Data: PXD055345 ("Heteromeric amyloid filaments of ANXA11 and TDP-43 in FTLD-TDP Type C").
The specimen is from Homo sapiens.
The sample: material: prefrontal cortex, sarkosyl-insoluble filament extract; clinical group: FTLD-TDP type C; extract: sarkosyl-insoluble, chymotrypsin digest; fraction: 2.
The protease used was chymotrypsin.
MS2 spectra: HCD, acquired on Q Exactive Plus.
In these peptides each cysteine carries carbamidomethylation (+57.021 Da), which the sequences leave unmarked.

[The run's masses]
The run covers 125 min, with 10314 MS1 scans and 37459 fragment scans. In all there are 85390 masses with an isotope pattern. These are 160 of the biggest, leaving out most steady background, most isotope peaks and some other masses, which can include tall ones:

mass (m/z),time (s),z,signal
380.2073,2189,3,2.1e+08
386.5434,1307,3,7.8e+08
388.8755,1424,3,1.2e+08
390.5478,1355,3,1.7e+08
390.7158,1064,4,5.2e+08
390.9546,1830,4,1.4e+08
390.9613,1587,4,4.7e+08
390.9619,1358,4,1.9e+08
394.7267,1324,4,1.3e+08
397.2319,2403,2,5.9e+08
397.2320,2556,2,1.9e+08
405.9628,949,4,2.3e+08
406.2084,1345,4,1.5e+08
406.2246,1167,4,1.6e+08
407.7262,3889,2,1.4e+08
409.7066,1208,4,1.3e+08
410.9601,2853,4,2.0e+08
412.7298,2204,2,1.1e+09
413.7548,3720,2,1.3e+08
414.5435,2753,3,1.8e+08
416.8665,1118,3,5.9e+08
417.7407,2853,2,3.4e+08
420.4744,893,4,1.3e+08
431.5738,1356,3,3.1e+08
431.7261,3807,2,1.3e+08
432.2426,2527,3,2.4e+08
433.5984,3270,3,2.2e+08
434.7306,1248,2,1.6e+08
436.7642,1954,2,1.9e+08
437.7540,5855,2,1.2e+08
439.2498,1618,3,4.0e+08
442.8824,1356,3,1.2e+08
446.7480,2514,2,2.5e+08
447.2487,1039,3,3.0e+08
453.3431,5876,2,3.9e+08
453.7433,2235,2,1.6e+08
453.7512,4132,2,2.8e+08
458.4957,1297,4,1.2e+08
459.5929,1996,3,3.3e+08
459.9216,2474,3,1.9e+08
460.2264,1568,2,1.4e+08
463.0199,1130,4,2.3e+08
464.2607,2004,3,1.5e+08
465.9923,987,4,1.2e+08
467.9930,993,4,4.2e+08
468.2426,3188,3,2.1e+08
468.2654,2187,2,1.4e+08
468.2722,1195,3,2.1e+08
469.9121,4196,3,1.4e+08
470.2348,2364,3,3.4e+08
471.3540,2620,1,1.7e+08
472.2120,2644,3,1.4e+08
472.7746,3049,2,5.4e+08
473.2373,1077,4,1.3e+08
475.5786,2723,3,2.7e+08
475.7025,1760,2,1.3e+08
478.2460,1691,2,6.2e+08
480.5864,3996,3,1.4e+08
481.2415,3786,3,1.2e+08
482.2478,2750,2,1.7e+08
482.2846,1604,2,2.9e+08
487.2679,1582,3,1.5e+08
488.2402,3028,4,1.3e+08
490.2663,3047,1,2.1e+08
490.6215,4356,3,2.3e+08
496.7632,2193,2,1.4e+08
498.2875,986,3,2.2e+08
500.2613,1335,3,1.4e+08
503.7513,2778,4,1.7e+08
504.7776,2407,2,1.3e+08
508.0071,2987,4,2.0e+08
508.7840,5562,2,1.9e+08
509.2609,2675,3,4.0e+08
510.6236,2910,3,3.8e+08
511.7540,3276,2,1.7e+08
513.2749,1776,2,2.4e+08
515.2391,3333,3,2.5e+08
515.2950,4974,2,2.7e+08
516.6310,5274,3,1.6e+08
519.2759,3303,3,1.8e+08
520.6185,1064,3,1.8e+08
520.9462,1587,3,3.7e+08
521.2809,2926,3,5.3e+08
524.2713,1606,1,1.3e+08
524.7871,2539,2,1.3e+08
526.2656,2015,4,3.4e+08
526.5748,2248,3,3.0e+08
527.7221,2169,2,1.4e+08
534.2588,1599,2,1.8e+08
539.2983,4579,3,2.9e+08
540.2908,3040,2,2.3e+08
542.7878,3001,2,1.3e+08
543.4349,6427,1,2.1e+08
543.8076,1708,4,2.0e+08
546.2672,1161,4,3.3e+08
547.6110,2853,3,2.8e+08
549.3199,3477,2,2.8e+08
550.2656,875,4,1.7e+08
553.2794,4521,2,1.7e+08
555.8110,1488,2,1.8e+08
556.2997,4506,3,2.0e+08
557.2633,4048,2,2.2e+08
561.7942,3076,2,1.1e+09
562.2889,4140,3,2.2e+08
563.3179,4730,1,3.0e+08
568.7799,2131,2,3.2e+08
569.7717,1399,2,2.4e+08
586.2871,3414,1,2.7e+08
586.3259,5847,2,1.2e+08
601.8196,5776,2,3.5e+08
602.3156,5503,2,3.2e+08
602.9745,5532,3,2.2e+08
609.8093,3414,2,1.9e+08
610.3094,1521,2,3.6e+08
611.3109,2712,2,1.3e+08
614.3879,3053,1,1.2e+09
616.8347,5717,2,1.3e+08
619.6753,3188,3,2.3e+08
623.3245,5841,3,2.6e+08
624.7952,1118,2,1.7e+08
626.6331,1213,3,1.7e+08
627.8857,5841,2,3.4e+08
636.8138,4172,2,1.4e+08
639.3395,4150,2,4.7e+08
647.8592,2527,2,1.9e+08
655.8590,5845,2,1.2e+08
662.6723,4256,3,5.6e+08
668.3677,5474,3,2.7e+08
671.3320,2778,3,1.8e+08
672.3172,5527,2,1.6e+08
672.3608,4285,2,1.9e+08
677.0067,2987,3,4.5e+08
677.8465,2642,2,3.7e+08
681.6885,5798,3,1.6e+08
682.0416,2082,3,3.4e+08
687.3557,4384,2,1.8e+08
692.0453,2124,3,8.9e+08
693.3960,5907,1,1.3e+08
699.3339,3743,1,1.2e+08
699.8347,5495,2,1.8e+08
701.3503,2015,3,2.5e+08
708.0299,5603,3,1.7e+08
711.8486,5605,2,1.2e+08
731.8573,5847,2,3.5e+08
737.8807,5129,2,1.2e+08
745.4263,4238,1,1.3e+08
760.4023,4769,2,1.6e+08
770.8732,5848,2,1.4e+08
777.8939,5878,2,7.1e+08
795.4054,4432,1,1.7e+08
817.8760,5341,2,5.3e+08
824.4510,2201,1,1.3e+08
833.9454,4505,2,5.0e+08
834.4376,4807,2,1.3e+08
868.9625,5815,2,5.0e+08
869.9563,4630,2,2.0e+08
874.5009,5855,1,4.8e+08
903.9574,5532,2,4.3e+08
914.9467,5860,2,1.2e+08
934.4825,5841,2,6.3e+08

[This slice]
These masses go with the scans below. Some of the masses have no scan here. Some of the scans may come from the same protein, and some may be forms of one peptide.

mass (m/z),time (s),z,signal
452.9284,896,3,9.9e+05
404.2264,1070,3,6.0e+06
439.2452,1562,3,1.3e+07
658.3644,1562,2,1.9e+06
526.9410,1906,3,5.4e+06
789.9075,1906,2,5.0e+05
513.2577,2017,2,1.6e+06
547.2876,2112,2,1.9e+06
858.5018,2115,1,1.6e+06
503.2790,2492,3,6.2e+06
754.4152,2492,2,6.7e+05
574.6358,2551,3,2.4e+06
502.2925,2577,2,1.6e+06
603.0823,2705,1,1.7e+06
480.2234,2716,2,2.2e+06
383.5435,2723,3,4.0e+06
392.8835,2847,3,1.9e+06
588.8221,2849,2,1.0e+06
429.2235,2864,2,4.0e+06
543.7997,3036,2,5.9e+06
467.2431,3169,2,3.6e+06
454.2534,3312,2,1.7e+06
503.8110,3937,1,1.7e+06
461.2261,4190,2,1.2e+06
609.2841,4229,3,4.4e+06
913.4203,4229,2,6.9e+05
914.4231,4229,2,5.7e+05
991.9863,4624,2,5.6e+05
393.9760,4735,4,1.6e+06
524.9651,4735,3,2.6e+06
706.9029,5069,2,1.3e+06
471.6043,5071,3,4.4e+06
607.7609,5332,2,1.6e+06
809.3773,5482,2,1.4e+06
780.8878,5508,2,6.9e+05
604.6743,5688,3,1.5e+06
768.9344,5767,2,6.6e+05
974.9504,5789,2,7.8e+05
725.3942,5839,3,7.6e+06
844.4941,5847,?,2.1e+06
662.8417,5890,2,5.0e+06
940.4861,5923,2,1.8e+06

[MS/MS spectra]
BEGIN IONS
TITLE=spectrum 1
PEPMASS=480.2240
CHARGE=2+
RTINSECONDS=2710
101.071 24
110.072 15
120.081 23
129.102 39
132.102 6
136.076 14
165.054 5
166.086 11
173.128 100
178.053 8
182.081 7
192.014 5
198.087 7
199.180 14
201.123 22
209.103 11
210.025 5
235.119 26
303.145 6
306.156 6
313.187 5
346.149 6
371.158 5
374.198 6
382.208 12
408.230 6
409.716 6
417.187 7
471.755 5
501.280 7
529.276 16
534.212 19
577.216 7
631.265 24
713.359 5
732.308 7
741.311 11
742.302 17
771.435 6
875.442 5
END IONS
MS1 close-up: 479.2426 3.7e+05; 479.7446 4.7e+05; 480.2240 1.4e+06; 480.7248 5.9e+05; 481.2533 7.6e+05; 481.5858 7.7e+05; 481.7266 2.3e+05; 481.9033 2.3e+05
What it could be:
1. SLQPHACF (confidence 99%)
From: Cytoplasmic dynein 1 heavy chain 1 (DYNC1H1, Q14204)
Fragment ions: y(1) (166.086); y(4) (534.212); y(5) (631.265); b(2) (201.123); y(6)-NH3 (742.302); b(4)-H2O (408.230); a(2) (173.128); HA internal (209.103); PH internal (235.119); PHA internal (306.156); Q immonium (101.071); H immonium (110.072); F immonium (120.081)

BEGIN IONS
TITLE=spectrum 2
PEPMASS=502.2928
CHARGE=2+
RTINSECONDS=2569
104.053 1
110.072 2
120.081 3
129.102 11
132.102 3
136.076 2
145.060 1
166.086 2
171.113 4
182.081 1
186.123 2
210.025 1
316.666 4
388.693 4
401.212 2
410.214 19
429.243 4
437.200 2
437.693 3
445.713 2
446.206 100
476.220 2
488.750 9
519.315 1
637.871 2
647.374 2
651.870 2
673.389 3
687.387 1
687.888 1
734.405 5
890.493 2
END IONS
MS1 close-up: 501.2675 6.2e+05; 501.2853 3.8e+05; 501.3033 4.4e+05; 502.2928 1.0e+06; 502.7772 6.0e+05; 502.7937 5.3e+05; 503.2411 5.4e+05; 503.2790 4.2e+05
What it could be:
1. IGVSGAGKTTL (confidence 90%)
From: Cytoplasmic dynein 1 heavy chain 1 (DYNC1H1, Q14204)
Fragment ions: y(1) (132.102); y(5) (519.315); y(7) (647.374); y(8) (734.405); y(10) (890.493); b(2) (171.113)

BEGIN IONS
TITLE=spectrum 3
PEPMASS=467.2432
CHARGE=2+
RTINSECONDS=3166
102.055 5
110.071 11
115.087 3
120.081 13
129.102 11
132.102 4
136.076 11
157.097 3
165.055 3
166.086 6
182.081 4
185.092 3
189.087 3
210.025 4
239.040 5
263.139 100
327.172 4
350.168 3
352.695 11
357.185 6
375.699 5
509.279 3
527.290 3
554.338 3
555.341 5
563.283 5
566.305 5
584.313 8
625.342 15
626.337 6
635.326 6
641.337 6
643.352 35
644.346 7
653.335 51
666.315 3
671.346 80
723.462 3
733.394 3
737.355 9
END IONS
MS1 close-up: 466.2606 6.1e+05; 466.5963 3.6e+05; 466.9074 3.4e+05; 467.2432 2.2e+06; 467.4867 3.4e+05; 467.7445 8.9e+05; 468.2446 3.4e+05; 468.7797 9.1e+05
What it could be:
1. EARLGGSPF (confidence 99%)
From: Cytoplasmic dynein 1 heavy chain 1 (DYNC1H1, Q14204)
Fragment ions: y(1) (166.086); y(2) (263.139); y(3) (350.168); y(7) (733.394); b(3) (357.185); b(5) (527.290); b(6) (584.313); b(7) (671.346); b(5)-H2O (509.279); b(6)-H2O (566.305); b(7)-H2O (653.335); b(7)-H2O++ (327.172); b(8)-H2O++ (375.699); a(1) (102.055); a(7) (643.352); SP-CO internal (157.097); SP internal (185.092); F immonium (120.081)

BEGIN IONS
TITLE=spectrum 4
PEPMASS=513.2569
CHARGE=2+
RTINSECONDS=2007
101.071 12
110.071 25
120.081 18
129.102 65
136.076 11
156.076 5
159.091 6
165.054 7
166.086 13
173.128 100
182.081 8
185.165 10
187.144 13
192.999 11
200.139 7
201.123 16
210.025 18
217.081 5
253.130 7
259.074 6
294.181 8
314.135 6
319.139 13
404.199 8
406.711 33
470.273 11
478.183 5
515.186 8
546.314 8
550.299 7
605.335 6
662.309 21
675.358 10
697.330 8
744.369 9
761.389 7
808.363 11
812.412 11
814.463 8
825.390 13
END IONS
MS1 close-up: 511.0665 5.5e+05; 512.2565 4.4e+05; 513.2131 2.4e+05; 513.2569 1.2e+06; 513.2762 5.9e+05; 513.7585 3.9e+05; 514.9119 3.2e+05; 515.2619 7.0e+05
What it could be:
1. SIQM(+15.99)ANAKF (confidence 99%)
From: Cytoplasmic dynein 1 heavy chain 1 (DYNC1H1, Q14204)
Fragment ions: y(1) (166.086); y(2) (294.181); y(5) (550.299); y(6) (697.330); y(7) (825.390); b(2) (201.123); y(7)-CH4SO (761.389); y(7)-NH3 (808.363); a(2) (173.128); Q immonium (101.071); F immonium (120.081)

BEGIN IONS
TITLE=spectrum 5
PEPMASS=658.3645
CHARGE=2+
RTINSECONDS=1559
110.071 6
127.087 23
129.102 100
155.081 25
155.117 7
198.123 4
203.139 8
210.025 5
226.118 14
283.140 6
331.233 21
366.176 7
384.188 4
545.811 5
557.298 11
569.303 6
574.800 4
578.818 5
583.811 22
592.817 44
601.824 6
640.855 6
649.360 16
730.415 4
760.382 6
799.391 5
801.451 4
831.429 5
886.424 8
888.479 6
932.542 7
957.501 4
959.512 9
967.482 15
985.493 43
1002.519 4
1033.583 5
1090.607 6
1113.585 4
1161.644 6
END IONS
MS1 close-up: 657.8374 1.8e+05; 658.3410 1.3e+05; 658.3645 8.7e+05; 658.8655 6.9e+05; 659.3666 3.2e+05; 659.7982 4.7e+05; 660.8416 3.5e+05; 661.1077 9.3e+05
What it could be:
1. GPAGTGKTESVKAL (confidence 99%)
From: Cytoplasmic dynein 1 heavy chain 1 (DYNC1H1, Q14204) (or a close relative)
Fragment ions: y(2) (203.139); y(3) (331.233); y(9) (932.542); y(10) (1033.583); y(11) (1090.607); y(11)++ (545.811); y(12) (1161.644); b(2) (155.081); b(3) (226.118); b(4) (283.140); b(5) (384.188); b(7) (569.303); b(9) (799.391); b(10) (886.424); b(11) (985.493); b(12) (1113.585); b(12)++ (557.298); b(13)++ (592.817); b(5)-H2O (366.176); b(11)-H2O (967.482); b(13)-H2O++ (583.811); a(2) (127.087); a(3) (198.123); a(11) (957.501); precursor-H2O++ (649.360)

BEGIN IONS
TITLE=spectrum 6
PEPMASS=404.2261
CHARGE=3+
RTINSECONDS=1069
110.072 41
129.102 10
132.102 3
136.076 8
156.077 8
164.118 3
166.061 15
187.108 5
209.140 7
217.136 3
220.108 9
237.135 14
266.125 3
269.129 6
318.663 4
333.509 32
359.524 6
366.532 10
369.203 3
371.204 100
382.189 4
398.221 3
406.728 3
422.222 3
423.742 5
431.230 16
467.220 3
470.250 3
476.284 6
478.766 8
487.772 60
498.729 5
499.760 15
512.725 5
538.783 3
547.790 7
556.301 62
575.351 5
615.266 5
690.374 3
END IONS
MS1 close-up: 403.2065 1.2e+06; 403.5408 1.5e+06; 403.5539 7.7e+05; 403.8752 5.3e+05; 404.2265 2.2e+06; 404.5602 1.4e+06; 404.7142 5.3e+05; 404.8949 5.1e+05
What it could be:
1. VHQRDVTRSL (confidence 99%)
From: Cytoplasmic dynein 1 heavy chain 1 (DYNC1H1, Q14204)
Fragment ions: y(1) (132.102); y(4) (476.284); y(5) (575.351); y(6) (690.374); y(7)++ (423.742); y(8)++ (487.772); y(9)++ (556.301); y(9)+++ (371.204); b(2) (237.135); b(5)++ (318.663); y(8)-H2O++ (478.766); y(9)-NH3++ (547.790); a(2) (209.140); precursor-H2O+++ (398.221); HQ internal (266.125); HQR internal (422.222); H immonium (110.072)

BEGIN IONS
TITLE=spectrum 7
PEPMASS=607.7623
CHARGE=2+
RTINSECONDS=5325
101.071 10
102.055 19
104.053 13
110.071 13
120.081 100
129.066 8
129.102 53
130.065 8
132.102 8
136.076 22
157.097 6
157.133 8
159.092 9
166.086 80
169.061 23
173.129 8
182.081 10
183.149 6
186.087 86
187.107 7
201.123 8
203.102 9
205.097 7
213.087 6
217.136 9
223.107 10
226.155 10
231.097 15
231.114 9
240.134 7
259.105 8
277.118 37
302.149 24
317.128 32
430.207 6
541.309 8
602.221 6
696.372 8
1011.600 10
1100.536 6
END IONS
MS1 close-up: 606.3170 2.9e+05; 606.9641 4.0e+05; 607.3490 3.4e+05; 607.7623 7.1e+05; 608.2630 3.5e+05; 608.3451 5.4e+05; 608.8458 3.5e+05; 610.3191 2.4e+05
What it could be:
1. GQMLGSNMTEF (confidence 85%)
From: Cytoplasmic dynein 1 heavy chain 1 (DYNC1H1, Q14204)
Fragment ions: y(1) (166.086); b(2) (186.087); b(3) (317.128); b(4) (430.207); y(2)-H2O (277.118); b(2)-NH3 (169.061); TE-CO internal (203.102); TE-H2O internal (213.087); TE internal (231.097); GSN internal (259.105); Q immonium (101.071); E immonium (102.055); M immonium (104.053); F immonium (120.081)

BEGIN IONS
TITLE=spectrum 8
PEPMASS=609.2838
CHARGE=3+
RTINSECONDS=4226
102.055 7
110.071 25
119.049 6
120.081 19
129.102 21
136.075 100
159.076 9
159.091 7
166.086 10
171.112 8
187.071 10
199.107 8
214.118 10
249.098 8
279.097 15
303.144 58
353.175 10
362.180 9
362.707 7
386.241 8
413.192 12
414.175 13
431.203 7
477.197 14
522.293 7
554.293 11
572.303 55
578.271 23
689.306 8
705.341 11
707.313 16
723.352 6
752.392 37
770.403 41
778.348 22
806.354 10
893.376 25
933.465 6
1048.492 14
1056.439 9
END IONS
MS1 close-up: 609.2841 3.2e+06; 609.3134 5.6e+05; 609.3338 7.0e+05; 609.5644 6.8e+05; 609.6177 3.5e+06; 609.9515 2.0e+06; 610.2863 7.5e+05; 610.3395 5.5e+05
What it could be:
1. KGTVGEPTYDAEFQHF (confidence 99%)
From: Cytoplasmic dynein 1 heavy chain 1 (DYNC1H1, Q14204)
Fragment ions: y(1) (166.086); y(2) (303.144); y(3) (431.203); y(4) (578.271); y(5) (707.313); y(6) (778.348); y(7) (893.376); y(8) (1056.439); b(4) (386.241); b(6) (572.303); b(8) (770.403); b(9) (933.465); b(10) (1048.492); y(3)-H2O (413.192); y(3)-NH3 (414.175); y(5)-H2O (689.306); b(6)-H2O (554.293); b(8)-H2O (752.392); GT internal (159.076); PT-CO internal (171.112); GE internal (187.071); PT internal (199.107); YD internal (279.097); PTYD internal (477.197); E immonium (102.055); H immonium (110.071); F immonium (120.081); Y immonium (136.075)

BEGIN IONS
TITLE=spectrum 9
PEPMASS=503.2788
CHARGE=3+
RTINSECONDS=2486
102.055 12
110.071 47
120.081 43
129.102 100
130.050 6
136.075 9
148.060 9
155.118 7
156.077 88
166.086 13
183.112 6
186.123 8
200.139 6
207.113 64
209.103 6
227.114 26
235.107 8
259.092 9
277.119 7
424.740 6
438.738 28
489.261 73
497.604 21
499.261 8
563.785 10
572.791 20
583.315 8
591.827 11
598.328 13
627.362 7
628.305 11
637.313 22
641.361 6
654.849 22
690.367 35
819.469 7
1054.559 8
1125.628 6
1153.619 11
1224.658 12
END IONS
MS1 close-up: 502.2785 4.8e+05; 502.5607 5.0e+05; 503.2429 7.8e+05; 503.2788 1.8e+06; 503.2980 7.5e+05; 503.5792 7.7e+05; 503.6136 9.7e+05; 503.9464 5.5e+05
What it could be:
1. KALERLEGVEGVAH (confidence 90%)
From: Cytoplasmic dynein 1 heavy chain 1 (DYNC1H1, Q14204)
Fragment ions: y(1) (156.077); y(2) (227.114); y(12)++ (654.849); y(13)++ (690.367); b(2) (200.139); b(10) (1125.628); b(11)++ (591.827); b(12)++ (641.361); y(2)-H2O (209.103); b(2)-NH3 (183.112); b(11)-NH3++ (583.315); precursor-NH3+++ (497.604); E immonium (102.055); H immonium (110.071)

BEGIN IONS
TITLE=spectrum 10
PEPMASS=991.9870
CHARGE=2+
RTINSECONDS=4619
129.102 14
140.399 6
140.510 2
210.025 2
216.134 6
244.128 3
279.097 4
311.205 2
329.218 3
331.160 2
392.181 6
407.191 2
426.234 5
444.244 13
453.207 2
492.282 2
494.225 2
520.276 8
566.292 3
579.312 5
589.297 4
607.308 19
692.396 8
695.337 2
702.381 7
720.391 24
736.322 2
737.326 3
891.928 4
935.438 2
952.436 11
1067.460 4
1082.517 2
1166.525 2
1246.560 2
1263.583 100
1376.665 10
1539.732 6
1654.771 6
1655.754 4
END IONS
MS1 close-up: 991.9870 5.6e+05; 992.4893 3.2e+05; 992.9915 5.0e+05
What it could be:
1. LSKDYIPVDQEELRDY (confidence 99%)
From: Cytoplasmic dynein 1 heavy chain 1 (DYNC1H1, Q14204)
Fragment ions: y(3) (453.207); y(4) (566.292); y(5) (695.337); y(7) (952.436); y(8) (1067.460); y(9) (1166.525); y(10) (1263.583); y(11) (1376.665); y(12) (1539.732); y(14)++ (891.928); y(15)++ (935.438); b(3) (329.218); b(4) (444.244); b(5) (607.308); b(6) (720.391); y(2)-H2O (279.097); y(10)-NH3 (1246.560); b(3)-H2O (311.205); b(4)-H2O (426.234); b(5)-H2O (589.297); b(6)-H2O (702.381); a(5) (579.312); a(6) (692.396); SK internal (216.134); KD internal (244.128); SKD internal (331.160); DYI internal (392.181); KDY internal (407.191); SKDY internal (494.225); KDYI internal (520.276)

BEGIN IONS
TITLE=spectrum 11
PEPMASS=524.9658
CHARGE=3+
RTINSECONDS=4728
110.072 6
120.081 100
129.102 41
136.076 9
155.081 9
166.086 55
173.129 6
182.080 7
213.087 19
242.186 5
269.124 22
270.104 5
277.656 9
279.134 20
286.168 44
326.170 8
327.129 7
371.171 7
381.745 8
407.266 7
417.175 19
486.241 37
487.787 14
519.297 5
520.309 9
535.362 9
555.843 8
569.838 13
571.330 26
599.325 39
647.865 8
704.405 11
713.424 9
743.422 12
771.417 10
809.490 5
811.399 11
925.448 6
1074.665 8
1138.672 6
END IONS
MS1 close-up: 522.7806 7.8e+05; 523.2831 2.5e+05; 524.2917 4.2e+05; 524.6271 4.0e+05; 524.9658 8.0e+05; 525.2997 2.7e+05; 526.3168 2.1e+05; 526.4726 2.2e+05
What it could be:
1. AGRSNLPDNLKKLF (confidence 99%)
From: Cytoplasmic dynein 1 heavy chain 1 (DYNC1H1, Q14204)
Fragment ions: y(1) (166.086); y(3) (407.266); y(4) (535.362); y(6)++ (381.745); y(8)++ (487.787); b(5) (486.241); b(6) (599.325); b(8) (811.399); b(9) (925.448); b(12)++ (647.865); b(13)++ (704.405); a(6) (571.330); PD internal (213.087); LK internal (242.186); LPD internal (326.170); PDN internal (327.129); F immonium (120.081)

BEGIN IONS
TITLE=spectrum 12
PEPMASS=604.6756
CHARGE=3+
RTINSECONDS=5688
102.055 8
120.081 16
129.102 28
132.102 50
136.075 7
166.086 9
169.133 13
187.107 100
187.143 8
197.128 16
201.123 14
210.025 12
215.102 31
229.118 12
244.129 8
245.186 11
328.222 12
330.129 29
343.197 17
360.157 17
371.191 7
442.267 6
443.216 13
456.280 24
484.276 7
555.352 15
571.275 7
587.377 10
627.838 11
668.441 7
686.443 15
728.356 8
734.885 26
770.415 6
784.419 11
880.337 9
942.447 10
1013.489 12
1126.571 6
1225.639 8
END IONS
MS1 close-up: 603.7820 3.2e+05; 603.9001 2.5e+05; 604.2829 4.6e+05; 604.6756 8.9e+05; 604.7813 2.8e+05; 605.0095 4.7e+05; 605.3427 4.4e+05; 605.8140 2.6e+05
What it could be:
1. DVDLQKNEAIVKDVLL (confidence 99%)
From: Cytoplasmic dynein 1 heavy chain 1 (DYNC1H1, Q14204)
Fragment ions: y(1) (132.102); y(2) (245.186); y(5) (587.377); y(6) (686.443); b(2) (215.102); b(3) (330.129); b(4) (443.216); b(5) (571.275); b(8) (942.447); b(9) (1013.489); b(10) (1126.571); b(11) (1225.639); b(13)++ (734.885); b(14)++ (784.419); a(2) (187.107); DL-CO internal (201.123); DL internal (229.118); KD internal (244.129); VKD internal (343.197); VKDV internal (442.267); IVKD internal (456.280); E immonium (102.055)

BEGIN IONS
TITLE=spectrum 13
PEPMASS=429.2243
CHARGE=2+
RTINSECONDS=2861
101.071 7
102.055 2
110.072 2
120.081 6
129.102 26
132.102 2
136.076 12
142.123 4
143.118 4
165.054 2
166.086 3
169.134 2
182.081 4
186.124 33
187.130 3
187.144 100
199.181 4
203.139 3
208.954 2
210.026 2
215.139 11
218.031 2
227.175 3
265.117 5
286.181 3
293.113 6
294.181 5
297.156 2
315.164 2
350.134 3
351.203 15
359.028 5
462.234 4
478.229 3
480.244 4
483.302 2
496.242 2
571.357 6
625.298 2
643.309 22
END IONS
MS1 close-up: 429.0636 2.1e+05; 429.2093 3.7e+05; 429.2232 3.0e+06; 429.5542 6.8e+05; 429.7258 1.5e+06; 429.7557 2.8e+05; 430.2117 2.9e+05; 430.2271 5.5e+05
What it could be:
1. TIYEGKF (confidence 95%)
From: Cytoplasmic dynein 1 heavy chain 1 (DYNC1H1, Q14204)
Fragment ions: y(1) (166.086); y(2) (294.181); y(3) (351.203); y(4) (480.244); y(5) (643.309); b(2) (215.139); y(4)-H2O (462.234); y(5)-H2O (625.298); a(2) (187.144); GK internal (186.124); YE-CO internal (265.117); YE internal (293.113); EGK-H2O internal (297.156); EGK internal (315.164); YEG internal (350.134); YEGK internal (478.229); E immonium (102.055); F immonium (120.081); Y immonium (136.076)

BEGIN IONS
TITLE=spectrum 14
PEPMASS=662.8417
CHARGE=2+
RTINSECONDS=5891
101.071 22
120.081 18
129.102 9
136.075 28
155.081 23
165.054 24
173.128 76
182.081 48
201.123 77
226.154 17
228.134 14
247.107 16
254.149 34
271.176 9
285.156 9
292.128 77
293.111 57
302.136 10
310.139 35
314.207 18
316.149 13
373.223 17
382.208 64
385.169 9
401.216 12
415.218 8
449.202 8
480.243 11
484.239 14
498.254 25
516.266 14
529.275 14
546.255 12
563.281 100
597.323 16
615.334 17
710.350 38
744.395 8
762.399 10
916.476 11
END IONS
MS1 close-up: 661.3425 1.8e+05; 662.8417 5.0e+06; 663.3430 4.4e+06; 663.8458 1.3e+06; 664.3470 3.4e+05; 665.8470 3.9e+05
What it could be:
1. SLLSDVFPGVQY (confidence 99%)
From: Cytoplasmic dynein 1 heavy chain 1 (DYNC1H1, Q14204)
Fragment ions: y(1) (182.081); y(2) (310.139); y(5) (563.281); y(6) (710.350); b(2) (201.123); b(3) (314.207); b(5) (516.266); b(6) (615.334); b(7) (762.399); b(9) (916.476); y(2)-H2O (292.128); y(2)-NH3 (293.111); y(4)-NH3 (449.202); y(5)-NH3 (546.255); b(5)-H2O (498.254); b(6)-H2O (597.323); b(7)-H2O (744.395); a(2) (173.128); PG internal (155.081); VQ internal (228.134); PGV internal (254.149); GVQ internal (285.156); SDV internal (302.136); LSD internal (316.149); PGVQ internal (382.208); VFPG internal (401.216); LSDV internal (415.218); Q immonium (101.071); F immonium (120.081); Y immonium (136.075)

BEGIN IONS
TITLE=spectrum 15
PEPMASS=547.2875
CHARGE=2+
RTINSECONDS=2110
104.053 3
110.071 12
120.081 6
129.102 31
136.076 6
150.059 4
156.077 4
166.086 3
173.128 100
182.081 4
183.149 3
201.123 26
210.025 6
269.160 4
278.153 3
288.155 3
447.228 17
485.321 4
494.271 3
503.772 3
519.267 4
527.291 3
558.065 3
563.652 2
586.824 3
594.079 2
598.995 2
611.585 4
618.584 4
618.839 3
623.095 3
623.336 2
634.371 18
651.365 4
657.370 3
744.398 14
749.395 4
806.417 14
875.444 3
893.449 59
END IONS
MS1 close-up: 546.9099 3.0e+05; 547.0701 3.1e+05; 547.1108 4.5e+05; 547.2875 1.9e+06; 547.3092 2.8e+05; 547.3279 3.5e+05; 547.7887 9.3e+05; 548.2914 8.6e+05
What it could be:
1. SLSGDSRLKM (confidence 99%)
From: Cytoplasmic dynein 1 heavy chain 1 (DYNC1H1, Q14204)
Fragment ions: y(1) (150.059); y(2) (278.153); y(5) (634.371); y(6) (749.395); y(7) (806.417); y(8) (893.449); y(8)++ (447.228); y(9)++ (503.772); b(2) (201.123); b(3) (288.155); y(8)-H2O (875.444); a(2) (173.128); SRLK internal (485.321); M immonium (104.053)

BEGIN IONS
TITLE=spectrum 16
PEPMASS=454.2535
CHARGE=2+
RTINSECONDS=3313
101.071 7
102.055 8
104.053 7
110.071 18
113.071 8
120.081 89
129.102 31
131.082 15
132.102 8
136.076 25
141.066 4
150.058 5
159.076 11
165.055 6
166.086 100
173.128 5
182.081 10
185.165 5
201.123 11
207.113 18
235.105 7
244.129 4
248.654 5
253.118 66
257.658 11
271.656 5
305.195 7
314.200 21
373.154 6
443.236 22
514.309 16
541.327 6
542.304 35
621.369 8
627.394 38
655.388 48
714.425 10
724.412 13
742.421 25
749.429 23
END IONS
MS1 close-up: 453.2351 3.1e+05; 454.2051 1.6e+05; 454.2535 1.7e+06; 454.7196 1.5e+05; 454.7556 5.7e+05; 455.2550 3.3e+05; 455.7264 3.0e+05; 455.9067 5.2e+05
What it could be:
1. GTQRVISF (confidence 99%)
From: Cytoplasmic dynein 1 heavy chain 1 (DYNC1H1, Q14204)
Fragment ions: y(1) (166.086); y(2) (253.118); y(5) (621.369); y(6) (749.429); b(2) (159.076); b(4) (443.236); b(5) (542.304); b(5)++ (271.656); b(6) (655.388); b(7) (742.421); y(2)-H2O (235.105); b(2)-H2O (141.066); b(7)-H2O (724.412); a(2) (131.082); a(5) (514.309); a(6) (627.394); a(7) (714.425); IS-CO internal (173.128); IS internal (201.123); Q immonium (101.071); F immonium (120.081)

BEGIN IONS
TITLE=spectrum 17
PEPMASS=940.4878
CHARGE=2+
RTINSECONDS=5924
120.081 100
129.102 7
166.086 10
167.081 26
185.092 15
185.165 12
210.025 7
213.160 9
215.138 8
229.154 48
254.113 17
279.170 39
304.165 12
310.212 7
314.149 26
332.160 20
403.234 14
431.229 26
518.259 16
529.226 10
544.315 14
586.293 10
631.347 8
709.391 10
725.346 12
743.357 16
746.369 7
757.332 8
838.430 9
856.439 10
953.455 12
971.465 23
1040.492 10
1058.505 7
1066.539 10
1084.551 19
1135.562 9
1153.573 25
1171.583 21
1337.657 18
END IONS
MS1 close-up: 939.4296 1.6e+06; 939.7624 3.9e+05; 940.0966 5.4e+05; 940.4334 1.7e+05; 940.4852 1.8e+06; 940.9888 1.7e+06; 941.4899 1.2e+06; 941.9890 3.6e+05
What it could be:
1. ITLGDQDIDLSPSFVIF (confidence 99%)
From: Cytoplasmic dynein 1 heavy chain 1 (DYNC1H1, Q14204)
Fragment ions: y(1) (166.086); y(2) (279.170); y(6) (709.391); b(2) (215.138); b(7) (743.357); b(8) (856.439); b(9) (971.465); b(10) (1084.551); b(11) (1171.583); b(3)-H2O (310.212); b(7)-H2O (725.346); b(8)-H2O (838.430); b(9)-H2O (953.455); b(10)-H2O (1066.539); b(11)-H2O (1153.573); b(13)-H2O (1337.657); SP-H2O internal (167.081); SP internal (185.092); VI-CO internal (185.165); VI internal (213.160); PSF-H2O internal (314.149); PSF internal (332.160); PSFV internal (431.229); PSFVI internal (544.315); F immonium (120.081)

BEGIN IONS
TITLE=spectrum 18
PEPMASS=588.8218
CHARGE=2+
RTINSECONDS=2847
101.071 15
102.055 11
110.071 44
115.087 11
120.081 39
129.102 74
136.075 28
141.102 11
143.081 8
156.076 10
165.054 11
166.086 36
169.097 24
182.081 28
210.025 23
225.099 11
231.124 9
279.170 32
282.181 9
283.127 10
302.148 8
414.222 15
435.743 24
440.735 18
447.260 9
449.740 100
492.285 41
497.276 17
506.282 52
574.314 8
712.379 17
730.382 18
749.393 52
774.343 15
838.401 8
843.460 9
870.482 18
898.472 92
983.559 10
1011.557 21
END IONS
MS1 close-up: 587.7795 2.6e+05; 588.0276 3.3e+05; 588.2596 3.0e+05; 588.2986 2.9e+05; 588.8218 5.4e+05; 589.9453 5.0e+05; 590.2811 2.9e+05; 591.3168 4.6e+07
What it could be:
1. KDRAATSPALF (confidence 90%)
From: Cytoplasmic dynein 1 heavy chain 1 (DYNC1H1, Q14204)
Fragment ions: y(1) (166.086); y(2) (279.170); y(4) (447.260); b(7) (730.382); b(8)++ (414.222); b(9) (898.472); b(9)++ (449.740); b(10) (1011.557); b(10)++ (506.282); b(7)-H2O (712.379); b(9)-H2O++ (440.735); b(10)-H2O++ (497.276); a(9) (870.482); a(10) (983.559); AA-CO internal (115.087); PA-CO internal (141.102); AA internal (143.081); PA internal (169.097); PAL internal (282.181); F immonium (120.081)

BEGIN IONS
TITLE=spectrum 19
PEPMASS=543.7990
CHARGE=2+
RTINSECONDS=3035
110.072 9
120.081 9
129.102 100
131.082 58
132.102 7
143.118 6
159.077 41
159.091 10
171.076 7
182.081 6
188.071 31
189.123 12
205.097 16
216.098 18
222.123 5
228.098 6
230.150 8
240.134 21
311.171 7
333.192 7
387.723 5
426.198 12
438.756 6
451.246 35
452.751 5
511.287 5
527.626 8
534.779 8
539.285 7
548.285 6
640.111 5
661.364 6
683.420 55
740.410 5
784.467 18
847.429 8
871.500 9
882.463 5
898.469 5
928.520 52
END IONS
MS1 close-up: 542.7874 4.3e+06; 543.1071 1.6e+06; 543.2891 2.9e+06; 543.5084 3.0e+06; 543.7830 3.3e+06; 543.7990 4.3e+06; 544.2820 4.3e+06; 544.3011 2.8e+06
What it could be:
1. SAGSTPRIQGL (confidence 99%)
From: Cytoplasmic dynein 1 heavy chain 1 (DYNC1H1, Q14204)
Fragment ions: y(1) (132.102); y(2) (189.123); y(6) (683.420); y(7) (784.467); y(8) (871.500); y(9) (928.520); b(2) (159.077); b(3) (216.098); b(9) (898.469); a(2) (131.082)

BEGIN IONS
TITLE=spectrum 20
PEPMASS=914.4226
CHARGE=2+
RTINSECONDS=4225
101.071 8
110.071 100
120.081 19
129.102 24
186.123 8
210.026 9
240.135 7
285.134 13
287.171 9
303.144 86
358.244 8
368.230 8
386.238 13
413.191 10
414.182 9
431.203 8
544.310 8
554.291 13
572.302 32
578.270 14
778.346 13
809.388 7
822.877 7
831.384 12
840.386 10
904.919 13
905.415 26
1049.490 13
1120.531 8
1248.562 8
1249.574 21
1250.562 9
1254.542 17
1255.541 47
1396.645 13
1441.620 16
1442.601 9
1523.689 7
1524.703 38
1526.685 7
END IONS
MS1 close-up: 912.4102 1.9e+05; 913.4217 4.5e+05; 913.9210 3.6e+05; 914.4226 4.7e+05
What it could be:
1. KGTVGEPTYDAEFQHF as its M+2 isotope (confidence 99%)
From: Cytoplasmic dynein 1 heavy chain 1 (DYNC1H1, Q14204)
Fragment ions: y(2) (303.144); y(3) (431.203); y(4) (578.270); y(6) (778.346); y(10) (1254.542); b(2) (186.123); b(3) (287.171); b(4) (386.238); b(6) (572.302); b(12) (1248.562); b(14) (1523.689); y(2)-H2O (285.134); y(3)-H2O (413.191); b(4)-H2O (368.230); b(6)-H2O (554.291); a(4) (358.244); a(6) (544.310); Q immonium (101.071); H immonium (110.071); F immonium (120.081); b(12) iso1 (1249.574); y(10) iso1 (1255.541); b(14) iso1 (1524.703)

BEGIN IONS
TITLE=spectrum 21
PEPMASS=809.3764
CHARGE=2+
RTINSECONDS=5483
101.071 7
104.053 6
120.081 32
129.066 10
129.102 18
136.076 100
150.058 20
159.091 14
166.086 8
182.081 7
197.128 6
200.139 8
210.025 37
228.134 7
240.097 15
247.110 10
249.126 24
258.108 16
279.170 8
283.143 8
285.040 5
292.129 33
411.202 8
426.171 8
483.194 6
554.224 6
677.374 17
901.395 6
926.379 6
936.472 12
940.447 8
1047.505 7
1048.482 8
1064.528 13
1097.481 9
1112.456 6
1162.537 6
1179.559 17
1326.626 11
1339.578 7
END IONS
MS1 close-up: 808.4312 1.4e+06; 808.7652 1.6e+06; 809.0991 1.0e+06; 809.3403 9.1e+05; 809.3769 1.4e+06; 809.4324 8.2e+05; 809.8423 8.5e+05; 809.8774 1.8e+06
What it could be:
1. AGYFDQQMRQNLF (confidence 99%)
From: Cytoplasmic dynein 1 heavy chain 1 (DYNC1H1, Q14204)
Fragment ions: y(1) (166.086); y(2) (279.170); y(5) (677.374); y(7) (936.472); y(8) (1064.528); y(9) (1179.559); y(10) (1326.626); b(2) (129.066); b(3) (292.129); b(5) (554.224); b(9) (1097.481); b(11) (1339.578); y(8)-NH3 (1047.505); y(9)-NH3 (1162.537); a(2) (101.071); NL-CO internal (200.139); NL internal (228.134); M immonium (104.053); F immonium (120.081); Y immonium (136.076)

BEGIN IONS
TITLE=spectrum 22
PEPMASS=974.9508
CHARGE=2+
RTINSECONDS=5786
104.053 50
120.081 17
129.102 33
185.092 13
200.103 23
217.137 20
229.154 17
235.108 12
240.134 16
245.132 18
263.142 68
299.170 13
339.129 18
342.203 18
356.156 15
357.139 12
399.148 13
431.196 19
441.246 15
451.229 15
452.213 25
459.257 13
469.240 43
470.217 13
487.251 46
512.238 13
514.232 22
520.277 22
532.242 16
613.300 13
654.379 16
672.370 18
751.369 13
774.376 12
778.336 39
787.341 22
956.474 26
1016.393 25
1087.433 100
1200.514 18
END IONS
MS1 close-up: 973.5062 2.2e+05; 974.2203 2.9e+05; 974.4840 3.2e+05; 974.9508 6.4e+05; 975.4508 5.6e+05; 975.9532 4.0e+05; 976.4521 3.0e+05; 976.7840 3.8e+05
What it could be:
1. QASSLPADDLCTENAIML (confidence 60%)
From: Cytoplasmic dynein 1 heavy chain 1 (DYNC1H1, Q14204), if the peptide is right
Fragment ions: y(2) (263.142); b(2) (200.103); b(5) (487.251); y(2)-H2O (245.132); y(7)-NH3 (774.376); b(4)-H2O (356.156); b(4)-NH3 (357.139); b(5)-H2O (469.240); b(5)-NH3 (470.217); a(5) (459.257); NAI internal (299.170); PADDL internal (512.238); M immonium (104.053)

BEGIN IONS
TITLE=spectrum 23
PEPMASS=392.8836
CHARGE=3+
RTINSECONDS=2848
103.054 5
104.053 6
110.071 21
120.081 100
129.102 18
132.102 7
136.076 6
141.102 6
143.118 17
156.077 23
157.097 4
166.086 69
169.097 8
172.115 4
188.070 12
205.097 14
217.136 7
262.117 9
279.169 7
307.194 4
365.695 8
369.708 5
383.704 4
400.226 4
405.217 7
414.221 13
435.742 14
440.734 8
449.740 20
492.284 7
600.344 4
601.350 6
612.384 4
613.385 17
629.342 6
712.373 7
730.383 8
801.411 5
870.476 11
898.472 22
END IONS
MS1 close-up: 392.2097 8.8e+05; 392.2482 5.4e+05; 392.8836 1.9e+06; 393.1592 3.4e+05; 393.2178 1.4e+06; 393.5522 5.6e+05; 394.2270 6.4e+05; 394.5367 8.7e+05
Same neutral mass as scan 18, at another charge and at about the same time. Shared peaks include that scan's b(7), b(8)++, b(9), b(9)++, y(1) and y(2).
What it could be:
1. KDRAATSPALF (confidence 99%)
From: Cytoplasmic dynein 1 heavy chain 1 (DYNC1H1, Q14204)
Fragment ions: y(1) (166.086); y(2) (279.169); b(3) (400.226); b(7) (730.383); b(7)++ (365.695); b(8)++ (414.221); b(9) (898.472); b(9)++ (449.740); b(7)-H2O (712.373); b(8)-H2O++ (405.217); b(9)-H2O++ (440.734); a(9) (870.476); PA-CO internal (141.102); PA internal (169.097); F immonium (120.081)

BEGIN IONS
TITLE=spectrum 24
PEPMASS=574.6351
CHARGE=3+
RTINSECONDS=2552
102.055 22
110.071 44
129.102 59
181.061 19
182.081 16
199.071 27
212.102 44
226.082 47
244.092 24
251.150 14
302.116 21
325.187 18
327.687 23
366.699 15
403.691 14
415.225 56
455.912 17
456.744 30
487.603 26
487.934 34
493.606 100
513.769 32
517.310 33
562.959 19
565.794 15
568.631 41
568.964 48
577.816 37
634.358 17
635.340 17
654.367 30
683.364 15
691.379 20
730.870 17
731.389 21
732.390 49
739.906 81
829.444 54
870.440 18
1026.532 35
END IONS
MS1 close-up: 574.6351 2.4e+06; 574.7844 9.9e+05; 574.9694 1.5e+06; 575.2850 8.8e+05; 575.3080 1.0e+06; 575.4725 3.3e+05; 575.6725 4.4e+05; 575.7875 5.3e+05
What it could be:
1. ENPNLKGVTDHTQRL (confidence 99%)
From: Cytoplasmic dynein 1 heavy chain 1 (DYNC1H1, Q14204)
Fragment ions: y(4) (517.310); y(5) (654.367); y(5)++ (327.687); y(7) (870.440); y(9) (1026.532); y(9)++ (513.769); y(10)++ (577.816); y(11)++ (634.358); y(12)++ (691.379); y(13)++ (739.906); y(13)+++ (493.606); b(2) (244.092); y(13)-NH3++ (731.389); b(2)-H2O (226.082); a(1) (102.055); precursor-H2O+++ (568.631); precursor-NH3+++ (568.964); NP internal (212.102); PNL internal (325.187); H immonium (110.071)

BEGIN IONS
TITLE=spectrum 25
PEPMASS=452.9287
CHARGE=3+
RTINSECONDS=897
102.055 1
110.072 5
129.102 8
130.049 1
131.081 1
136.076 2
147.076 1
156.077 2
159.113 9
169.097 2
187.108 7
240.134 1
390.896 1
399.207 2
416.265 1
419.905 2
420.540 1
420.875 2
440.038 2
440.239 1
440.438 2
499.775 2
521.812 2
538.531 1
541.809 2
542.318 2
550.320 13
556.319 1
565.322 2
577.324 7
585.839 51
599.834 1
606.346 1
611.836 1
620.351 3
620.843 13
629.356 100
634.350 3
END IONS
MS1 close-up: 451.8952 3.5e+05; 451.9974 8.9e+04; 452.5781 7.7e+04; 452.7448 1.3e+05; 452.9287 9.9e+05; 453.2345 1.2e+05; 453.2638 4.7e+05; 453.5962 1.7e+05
What it could be:
1. VSAGNVKRERIQ (confidence 99%)
From: Cytoplasmic dynein 1 heavy chain 1 (DYNC1H1, Q14204)
Fragment ions: y(1) (147.076); y(3) (416.265); y(8)++ (521.812); y(9)++ (550.320); y(10)++ (585.839); y(10)+++ (390.896); y(11)++ (629.356); y(11)+++ (419.905); b(2) (187.108); y(1)-NH3 (130.049); y(9)-NH3++ (541.809); y(10)-NH3++ (577.324); y(11)-H2O++ (620.351); y(11)-NH3++ (620.843); b(2)-H2O (169.097); b(3)-H2O (240.134); a(2) (159.113); E immonium (102.055)

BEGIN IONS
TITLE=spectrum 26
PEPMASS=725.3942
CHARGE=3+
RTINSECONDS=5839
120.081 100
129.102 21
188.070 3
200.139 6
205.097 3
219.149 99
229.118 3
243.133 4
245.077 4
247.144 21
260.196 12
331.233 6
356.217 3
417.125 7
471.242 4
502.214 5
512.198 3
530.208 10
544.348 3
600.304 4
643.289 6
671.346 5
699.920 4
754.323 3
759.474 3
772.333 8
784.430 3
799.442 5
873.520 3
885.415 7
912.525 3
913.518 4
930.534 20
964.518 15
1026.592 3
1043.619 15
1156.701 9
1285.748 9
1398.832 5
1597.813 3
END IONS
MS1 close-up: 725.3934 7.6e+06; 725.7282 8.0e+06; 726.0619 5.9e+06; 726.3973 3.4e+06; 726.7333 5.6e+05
What it could be:
1. FVGDEDLLEIIGNSKNVAKL (confidence 99%)
From: Cytoplasmic dynein 1 heavy chain 1 (DYNC1H1, Q14204)
Fragment ions: y(2) (260.196); y(3) (331.233); y(5) (544.348); y(7) (759.474); y(8) (873.520); y(9) (930.534); y(10) (1043.619); y(11) (1156.701); y(12) (1285.748); y(13) (1398.832); y(13)++ (699.920); y(18)++ (964.518); b(2) (247.144); y(9)-H2O (912.525); y(9)-NH3 (913.518); y(10)-NH3 (1026.592); a(2) (219.149); AK internal (200.139); DL internal (229.118); LE internal (243.133); DE internal (245.077); LLE internal (356.217); GDED internal (417.125); EDLL internal (471.242); F immonium (120.081)

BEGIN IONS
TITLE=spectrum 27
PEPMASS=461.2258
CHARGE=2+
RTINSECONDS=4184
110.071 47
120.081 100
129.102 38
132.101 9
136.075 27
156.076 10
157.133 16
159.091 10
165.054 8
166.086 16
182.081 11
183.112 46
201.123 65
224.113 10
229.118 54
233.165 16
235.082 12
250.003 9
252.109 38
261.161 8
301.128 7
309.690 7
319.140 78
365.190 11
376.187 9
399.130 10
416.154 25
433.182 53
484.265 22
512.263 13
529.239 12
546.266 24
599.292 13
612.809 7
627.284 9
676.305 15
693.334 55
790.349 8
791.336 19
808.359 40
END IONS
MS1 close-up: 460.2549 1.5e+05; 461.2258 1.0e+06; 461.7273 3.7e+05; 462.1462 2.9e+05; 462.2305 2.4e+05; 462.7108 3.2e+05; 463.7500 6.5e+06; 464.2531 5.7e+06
What it could be:
1. LDFINHY (confidence 99%)
From: Cytoplasmic dynein 1 heavy chain 1 (DYNC1H1, Q14204)
Fragment ions: y(1) (182.081); y(2) (319.140); y(3) (433.182); y(4) (546.266); y(5) (693.334); y(6) (808.359); b(2) (229.118); b(3) (376.187); y(2)-H2O (301.128); y(3)-NH3 (416.154); y(4)-NH3 (529.239); y(5)-NH3 (676.305); y(6)-H2O (790.349); y(6)-NH3 (791.336); a(2) (201.123); NH-CO internal (224.113); FI-CO internal (233.165); NH internal (252.109); FI internal (261.161); INH internal (365.190); FINH internal (512.263); H immonium (110.071); F immonium (120.081); Y immonium (136.075)

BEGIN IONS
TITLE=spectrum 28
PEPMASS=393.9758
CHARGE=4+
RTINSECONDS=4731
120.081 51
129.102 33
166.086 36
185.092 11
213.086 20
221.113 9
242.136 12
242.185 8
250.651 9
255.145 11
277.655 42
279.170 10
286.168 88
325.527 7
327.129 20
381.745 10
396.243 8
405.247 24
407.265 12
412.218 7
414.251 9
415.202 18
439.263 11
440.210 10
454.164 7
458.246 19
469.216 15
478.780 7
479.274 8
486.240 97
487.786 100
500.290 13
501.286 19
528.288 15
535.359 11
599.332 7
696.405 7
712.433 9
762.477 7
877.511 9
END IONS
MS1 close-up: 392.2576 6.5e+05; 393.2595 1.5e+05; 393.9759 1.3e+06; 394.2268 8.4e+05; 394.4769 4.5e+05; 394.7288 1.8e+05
Same neutral mass as scan 11, at another charge and at about the same time. Recurring here: scan 11's b(5), y(1), y(3), y(4), y(6)++ and y(8)++.
What it could be:
1. AGRSNLPDNLKKLF (confidence 99%)
From: Cytoplasmic dynein 1 heavy chain 1 (DYNC1H1, Q14204)
Fragment ions: y(1) (166.086); y(2) (279.170); y(3) (407.265); y(4) (535.359); y(6)++ (381.745); y(7) (877.511); y(7)++ (439.263); y(8)++ (487.786); y(8)+++ (325.527); y(13)+++ (501.286); b(5) (486.240); y(8)-H2O++ (478.780); y(8)-NH3++ (479.274); b(5)-NH3 (469.216); a(5) (458.246); PD-CO internal (185.092); PD internal (213.086); LK internal (242.185); PDN internal (327.129); SNLP internal (412.218); GRSN internal (415.202); NLPD internal (440.210); PDNLKK internal (696.405); F immonium (120.081)

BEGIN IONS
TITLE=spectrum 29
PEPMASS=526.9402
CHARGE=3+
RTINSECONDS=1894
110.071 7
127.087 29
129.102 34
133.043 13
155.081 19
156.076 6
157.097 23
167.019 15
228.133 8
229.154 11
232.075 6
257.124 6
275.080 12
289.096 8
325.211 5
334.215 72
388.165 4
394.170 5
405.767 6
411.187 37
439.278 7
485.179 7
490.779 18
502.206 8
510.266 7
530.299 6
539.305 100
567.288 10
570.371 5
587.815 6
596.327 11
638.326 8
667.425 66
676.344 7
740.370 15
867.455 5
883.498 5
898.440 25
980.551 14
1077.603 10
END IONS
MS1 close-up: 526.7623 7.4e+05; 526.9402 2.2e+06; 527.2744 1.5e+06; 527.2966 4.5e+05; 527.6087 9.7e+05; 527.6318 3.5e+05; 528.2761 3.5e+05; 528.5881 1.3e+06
What it could be:
1. VGACNPPTDPGRKPL (confidence 99%)
From: Cytoplasmic dynein 1 heavy chain 1 (DYNC1H1, Q14204)
Fragment ions: y(2) (229.154); y(5) (570.371); y(6) (667.425); y(6)++ (334.215); y(8) (883.498); y(9) (980.551); y(9)++ (490.779); y(10) (1077.603); y(10)++ (539.305); y(11)++ (596.327); y(12)++ (676.344); y(14)++ (740.370); b(2) (157.097); b(3) (228.133); b(4) (388.165); b(5) (502.206); y(10)-H2O++ (530.299); y(11)-NH3++ (587.815); b(5)-NH3 (485.179); a(2) (129.102); PG-CO internal (127.087); PG internal (155.081); AC internal (232.075); CN internal (275.080); GAC internal (289.096); PPTD internal (411.187); PGRK internal (439.278); C(cam) immonium (133.043)

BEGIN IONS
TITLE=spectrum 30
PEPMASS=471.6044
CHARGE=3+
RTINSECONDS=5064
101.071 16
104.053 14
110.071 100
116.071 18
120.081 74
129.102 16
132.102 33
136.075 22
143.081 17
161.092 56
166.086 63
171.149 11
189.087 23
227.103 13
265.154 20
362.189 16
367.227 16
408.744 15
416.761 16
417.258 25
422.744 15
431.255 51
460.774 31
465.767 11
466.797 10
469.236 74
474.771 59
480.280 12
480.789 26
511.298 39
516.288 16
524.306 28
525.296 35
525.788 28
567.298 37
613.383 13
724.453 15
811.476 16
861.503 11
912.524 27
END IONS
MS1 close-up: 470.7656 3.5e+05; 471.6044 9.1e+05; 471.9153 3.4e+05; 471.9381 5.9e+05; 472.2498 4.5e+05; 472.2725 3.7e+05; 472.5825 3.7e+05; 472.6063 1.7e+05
What it could be:
1. TSQVIRNLHVVF (confidence 90%)
From: Cytoplasmic dynein 1 heavy chain 1 (DYNC1H1, Q14204)
Fragment ions: y(1) (166.086); y(2) (265.154); b(2) (189.087); b(8) (912.524); b(9)++ (525.296); b(9)-H2O++ (516.288); a(2) (161.092); Q immonium (101.071); H immonium (110.071); F immonium (120.081)

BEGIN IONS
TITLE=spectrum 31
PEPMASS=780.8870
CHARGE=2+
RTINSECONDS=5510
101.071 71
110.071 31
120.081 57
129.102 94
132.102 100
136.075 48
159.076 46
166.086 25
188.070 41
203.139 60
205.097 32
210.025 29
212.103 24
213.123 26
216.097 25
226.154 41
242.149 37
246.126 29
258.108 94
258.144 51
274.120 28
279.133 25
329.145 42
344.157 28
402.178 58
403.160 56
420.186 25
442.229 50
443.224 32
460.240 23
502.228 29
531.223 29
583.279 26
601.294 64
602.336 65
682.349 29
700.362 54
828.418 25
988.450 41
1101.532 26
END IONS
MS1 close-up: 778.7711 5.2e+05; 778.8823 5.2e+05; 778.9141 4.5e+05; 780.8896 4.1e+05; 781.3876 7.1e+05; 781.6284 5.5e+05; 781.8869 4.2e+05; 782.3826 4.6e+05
What it could be:
1. SAVSQQVQCIQEAL (confidence 99%)
From: Cytoplasmic dynein 1 heavy chain 1 (DYNC1H1, Q14204)
Fragment ions: y(1) (132.102); y(2) (203.139); y(4) (460.240); b(2) (159.076); b(3) (258.144); b(6) (601.294); b(7) (700.362); b(8) (828.418); b(9) (988.450); b(10) (1101.532); y(4)-H2O (442.229); b(6)-H2O (583.279); b(7)-H2O (682.349); QEA internal (329.145); SQQ internal (344.157); QCI internal (402.178); VSQQ internal (443.224); CIQE internal (531.223); Q immonium (101.071)

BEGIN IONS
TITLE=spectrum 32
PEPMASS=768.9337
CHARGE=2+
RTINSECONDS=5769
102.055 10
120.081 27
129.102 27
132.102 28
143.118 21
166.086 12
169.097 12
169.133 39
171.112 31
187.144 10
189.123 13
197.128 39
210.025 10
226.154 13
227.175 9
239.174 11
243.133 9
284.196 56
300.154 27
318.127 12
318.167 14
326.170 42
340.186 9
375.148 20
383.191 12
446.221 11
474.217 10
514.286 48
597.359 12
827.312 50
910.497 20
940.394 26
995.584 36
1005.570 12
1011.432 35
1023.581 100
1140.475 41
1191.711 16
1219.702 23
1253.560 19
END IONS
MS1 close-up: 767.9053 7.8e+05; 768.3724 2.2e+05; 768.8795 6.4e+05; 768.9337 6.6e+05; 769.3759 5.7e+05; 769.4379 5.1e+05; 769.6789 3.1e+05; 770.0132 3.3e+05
What it could be:
1. EALRPLETLPVEGL (confidence 90%)
From: Cytoplasmic dynein 1 heavy chain 1 (DYNC1H1, Q14204)
Fragment ions: y(1) (132.102); y(2) (189.123); y(3) (318.167); y(5) (514.286); b(8) (910.497); b(9) (1023.581); b(11) (1219.702); y(2)-H2O (171.112); y(3)-H2O (300.154); b(9)-H2O (1005.570); a(1) (102.055); a(9) (995.584); a(11) (1191.711); PVE internal (326.170); PLE internal (340.186); PVEG internal (383.191)

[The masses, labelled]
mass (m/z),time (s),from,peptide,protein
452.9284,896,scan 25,VSAGNVKRERIQ,DYNC1H1
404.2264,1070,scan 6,VHQRDVTRSL,DYNC1H1
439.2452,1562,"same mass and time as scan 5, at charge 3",GPAGTGKTESVKAL,DYNC1H1 (or a close relative)
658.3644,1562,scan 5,GPAGTGKTESVKAL,DYNC1H1 (or a close relative)
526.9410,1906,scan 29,VGACNPPTDPGRKPL,DYNC1H1
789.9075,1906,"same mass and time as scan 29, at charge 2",VGACNPPTDPGRKPL,DYNC1H1
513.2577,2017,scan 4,SIQM(+15.99)ANAKF,DYNC1H1
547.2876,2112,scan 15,SLSGDSRLKM,DYNC1H1
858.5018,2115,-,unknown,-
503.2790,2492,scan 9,KALERLEGVEGVAH,DYNC1H1
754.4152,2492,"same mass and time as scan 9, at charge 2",KALERLEGVEGVAH,DYNC1H1
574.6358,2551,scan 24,ENPNLKGVTDHTQRL,DYNC1H1
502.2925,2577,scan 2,IGVSGAGKTTL,DYNC1H1
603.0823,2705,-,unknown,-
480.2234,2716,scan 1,SLQPHACF,DYNC1H1
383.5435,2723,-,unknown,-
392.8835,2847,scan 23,KDRAATSPALF,DYNC1H1
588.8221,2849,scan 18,KDRAATSPALF,DYNC1H1
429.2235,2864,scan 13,TIYEGKF,DYNC1H1
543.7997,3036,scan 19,SAGSTPRIQGL,DYNC1H1
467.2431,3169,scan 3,EARLGGSPF,DYNC1H1
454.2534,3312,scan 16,GTQRVISF,DYNC1H1
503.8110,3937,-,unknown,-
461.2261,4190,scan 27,LDFINHY,DYNC1H1
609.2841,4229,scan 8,KGTVGEPTYDAEFQHF,DYNC1H1
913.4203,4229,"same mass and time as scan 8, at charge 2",KGTVGEPTYDAEFQHF,DYNC1H1
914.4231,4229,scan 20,KGTVGEPTYDAEFQHF as its M+2 isotope,DYNC1H1
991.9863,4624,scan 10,LSKDYIPVDQEELRDY,DYNC1H1
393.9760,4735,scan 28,AGRSNLPDNLKKLF,DYNC1H1
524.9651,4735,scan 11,AGRSNLPDNLKKLF,DYNC1H1
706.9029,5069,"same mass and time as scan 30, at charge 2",TSQVIRNLHVVF,DYNC1H1
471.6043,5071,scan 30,TSQVIRNLHVVF,DYNC1H1
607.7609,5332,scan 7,GQMLGSNMTEF,DYNC1H1
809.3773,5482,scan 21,AGYFDQQMRQNLF,DYNC1H1
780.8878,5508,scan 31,SAVSQQVQCIQEAL,DYNC1H1
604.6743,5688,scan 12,DVDLQKNEAIVKDVLL,DYNC1H1
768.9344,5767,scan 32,EALRPLETLPVEGL,DYNC1H1
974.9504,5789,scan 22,QASSLPADDLCTENAIML (uncertain),"DYNC1H1, if the peptide is right"
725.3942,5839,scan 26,FVGDEDLLEIIGNSKNVAKL,DYNC1H1
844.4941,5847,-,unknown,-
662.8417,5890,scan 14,SLLSDVFPGVQY,DYNC1H1
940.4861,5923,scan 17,ITLGDQDIDLSPSFVIF,DYNC1H1

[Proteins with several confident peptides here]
- Scans 1, 2, 3, 4, 5, 6, 7, 8, 9, 10, 11, 12, 13, 14, 15, 16, 17, 18, 19, 20, 21, 23, 24, 25, 26, 27, 28, 29, 30, 31 and 32: 28 peptides of Cytoplasmic dynein 1 heavy chain 1 (DYNC1H1, Q14204). These scans cover residues 1132-1142, 1281-1287, 1436-1451, 1631-1650, 1816-1825, 1858-1866, 1897-1919, 1969-1982, 2023-2036, 2098-2109, 2159-2170, 2239-2252, 2501-2510, 2675-2682, 2709-2723, 2808-2821, 2877-2892, 2936-2946, 3055-3066, 3076-3086, 3177-3183, 3517-3529, 3662-3678, 3842-3856, 3893-3908, 3917-3927 and 4115-4122 of its 4646 residues. 1 of the peptides could also come from a close relative. Scan 22 may belong here too.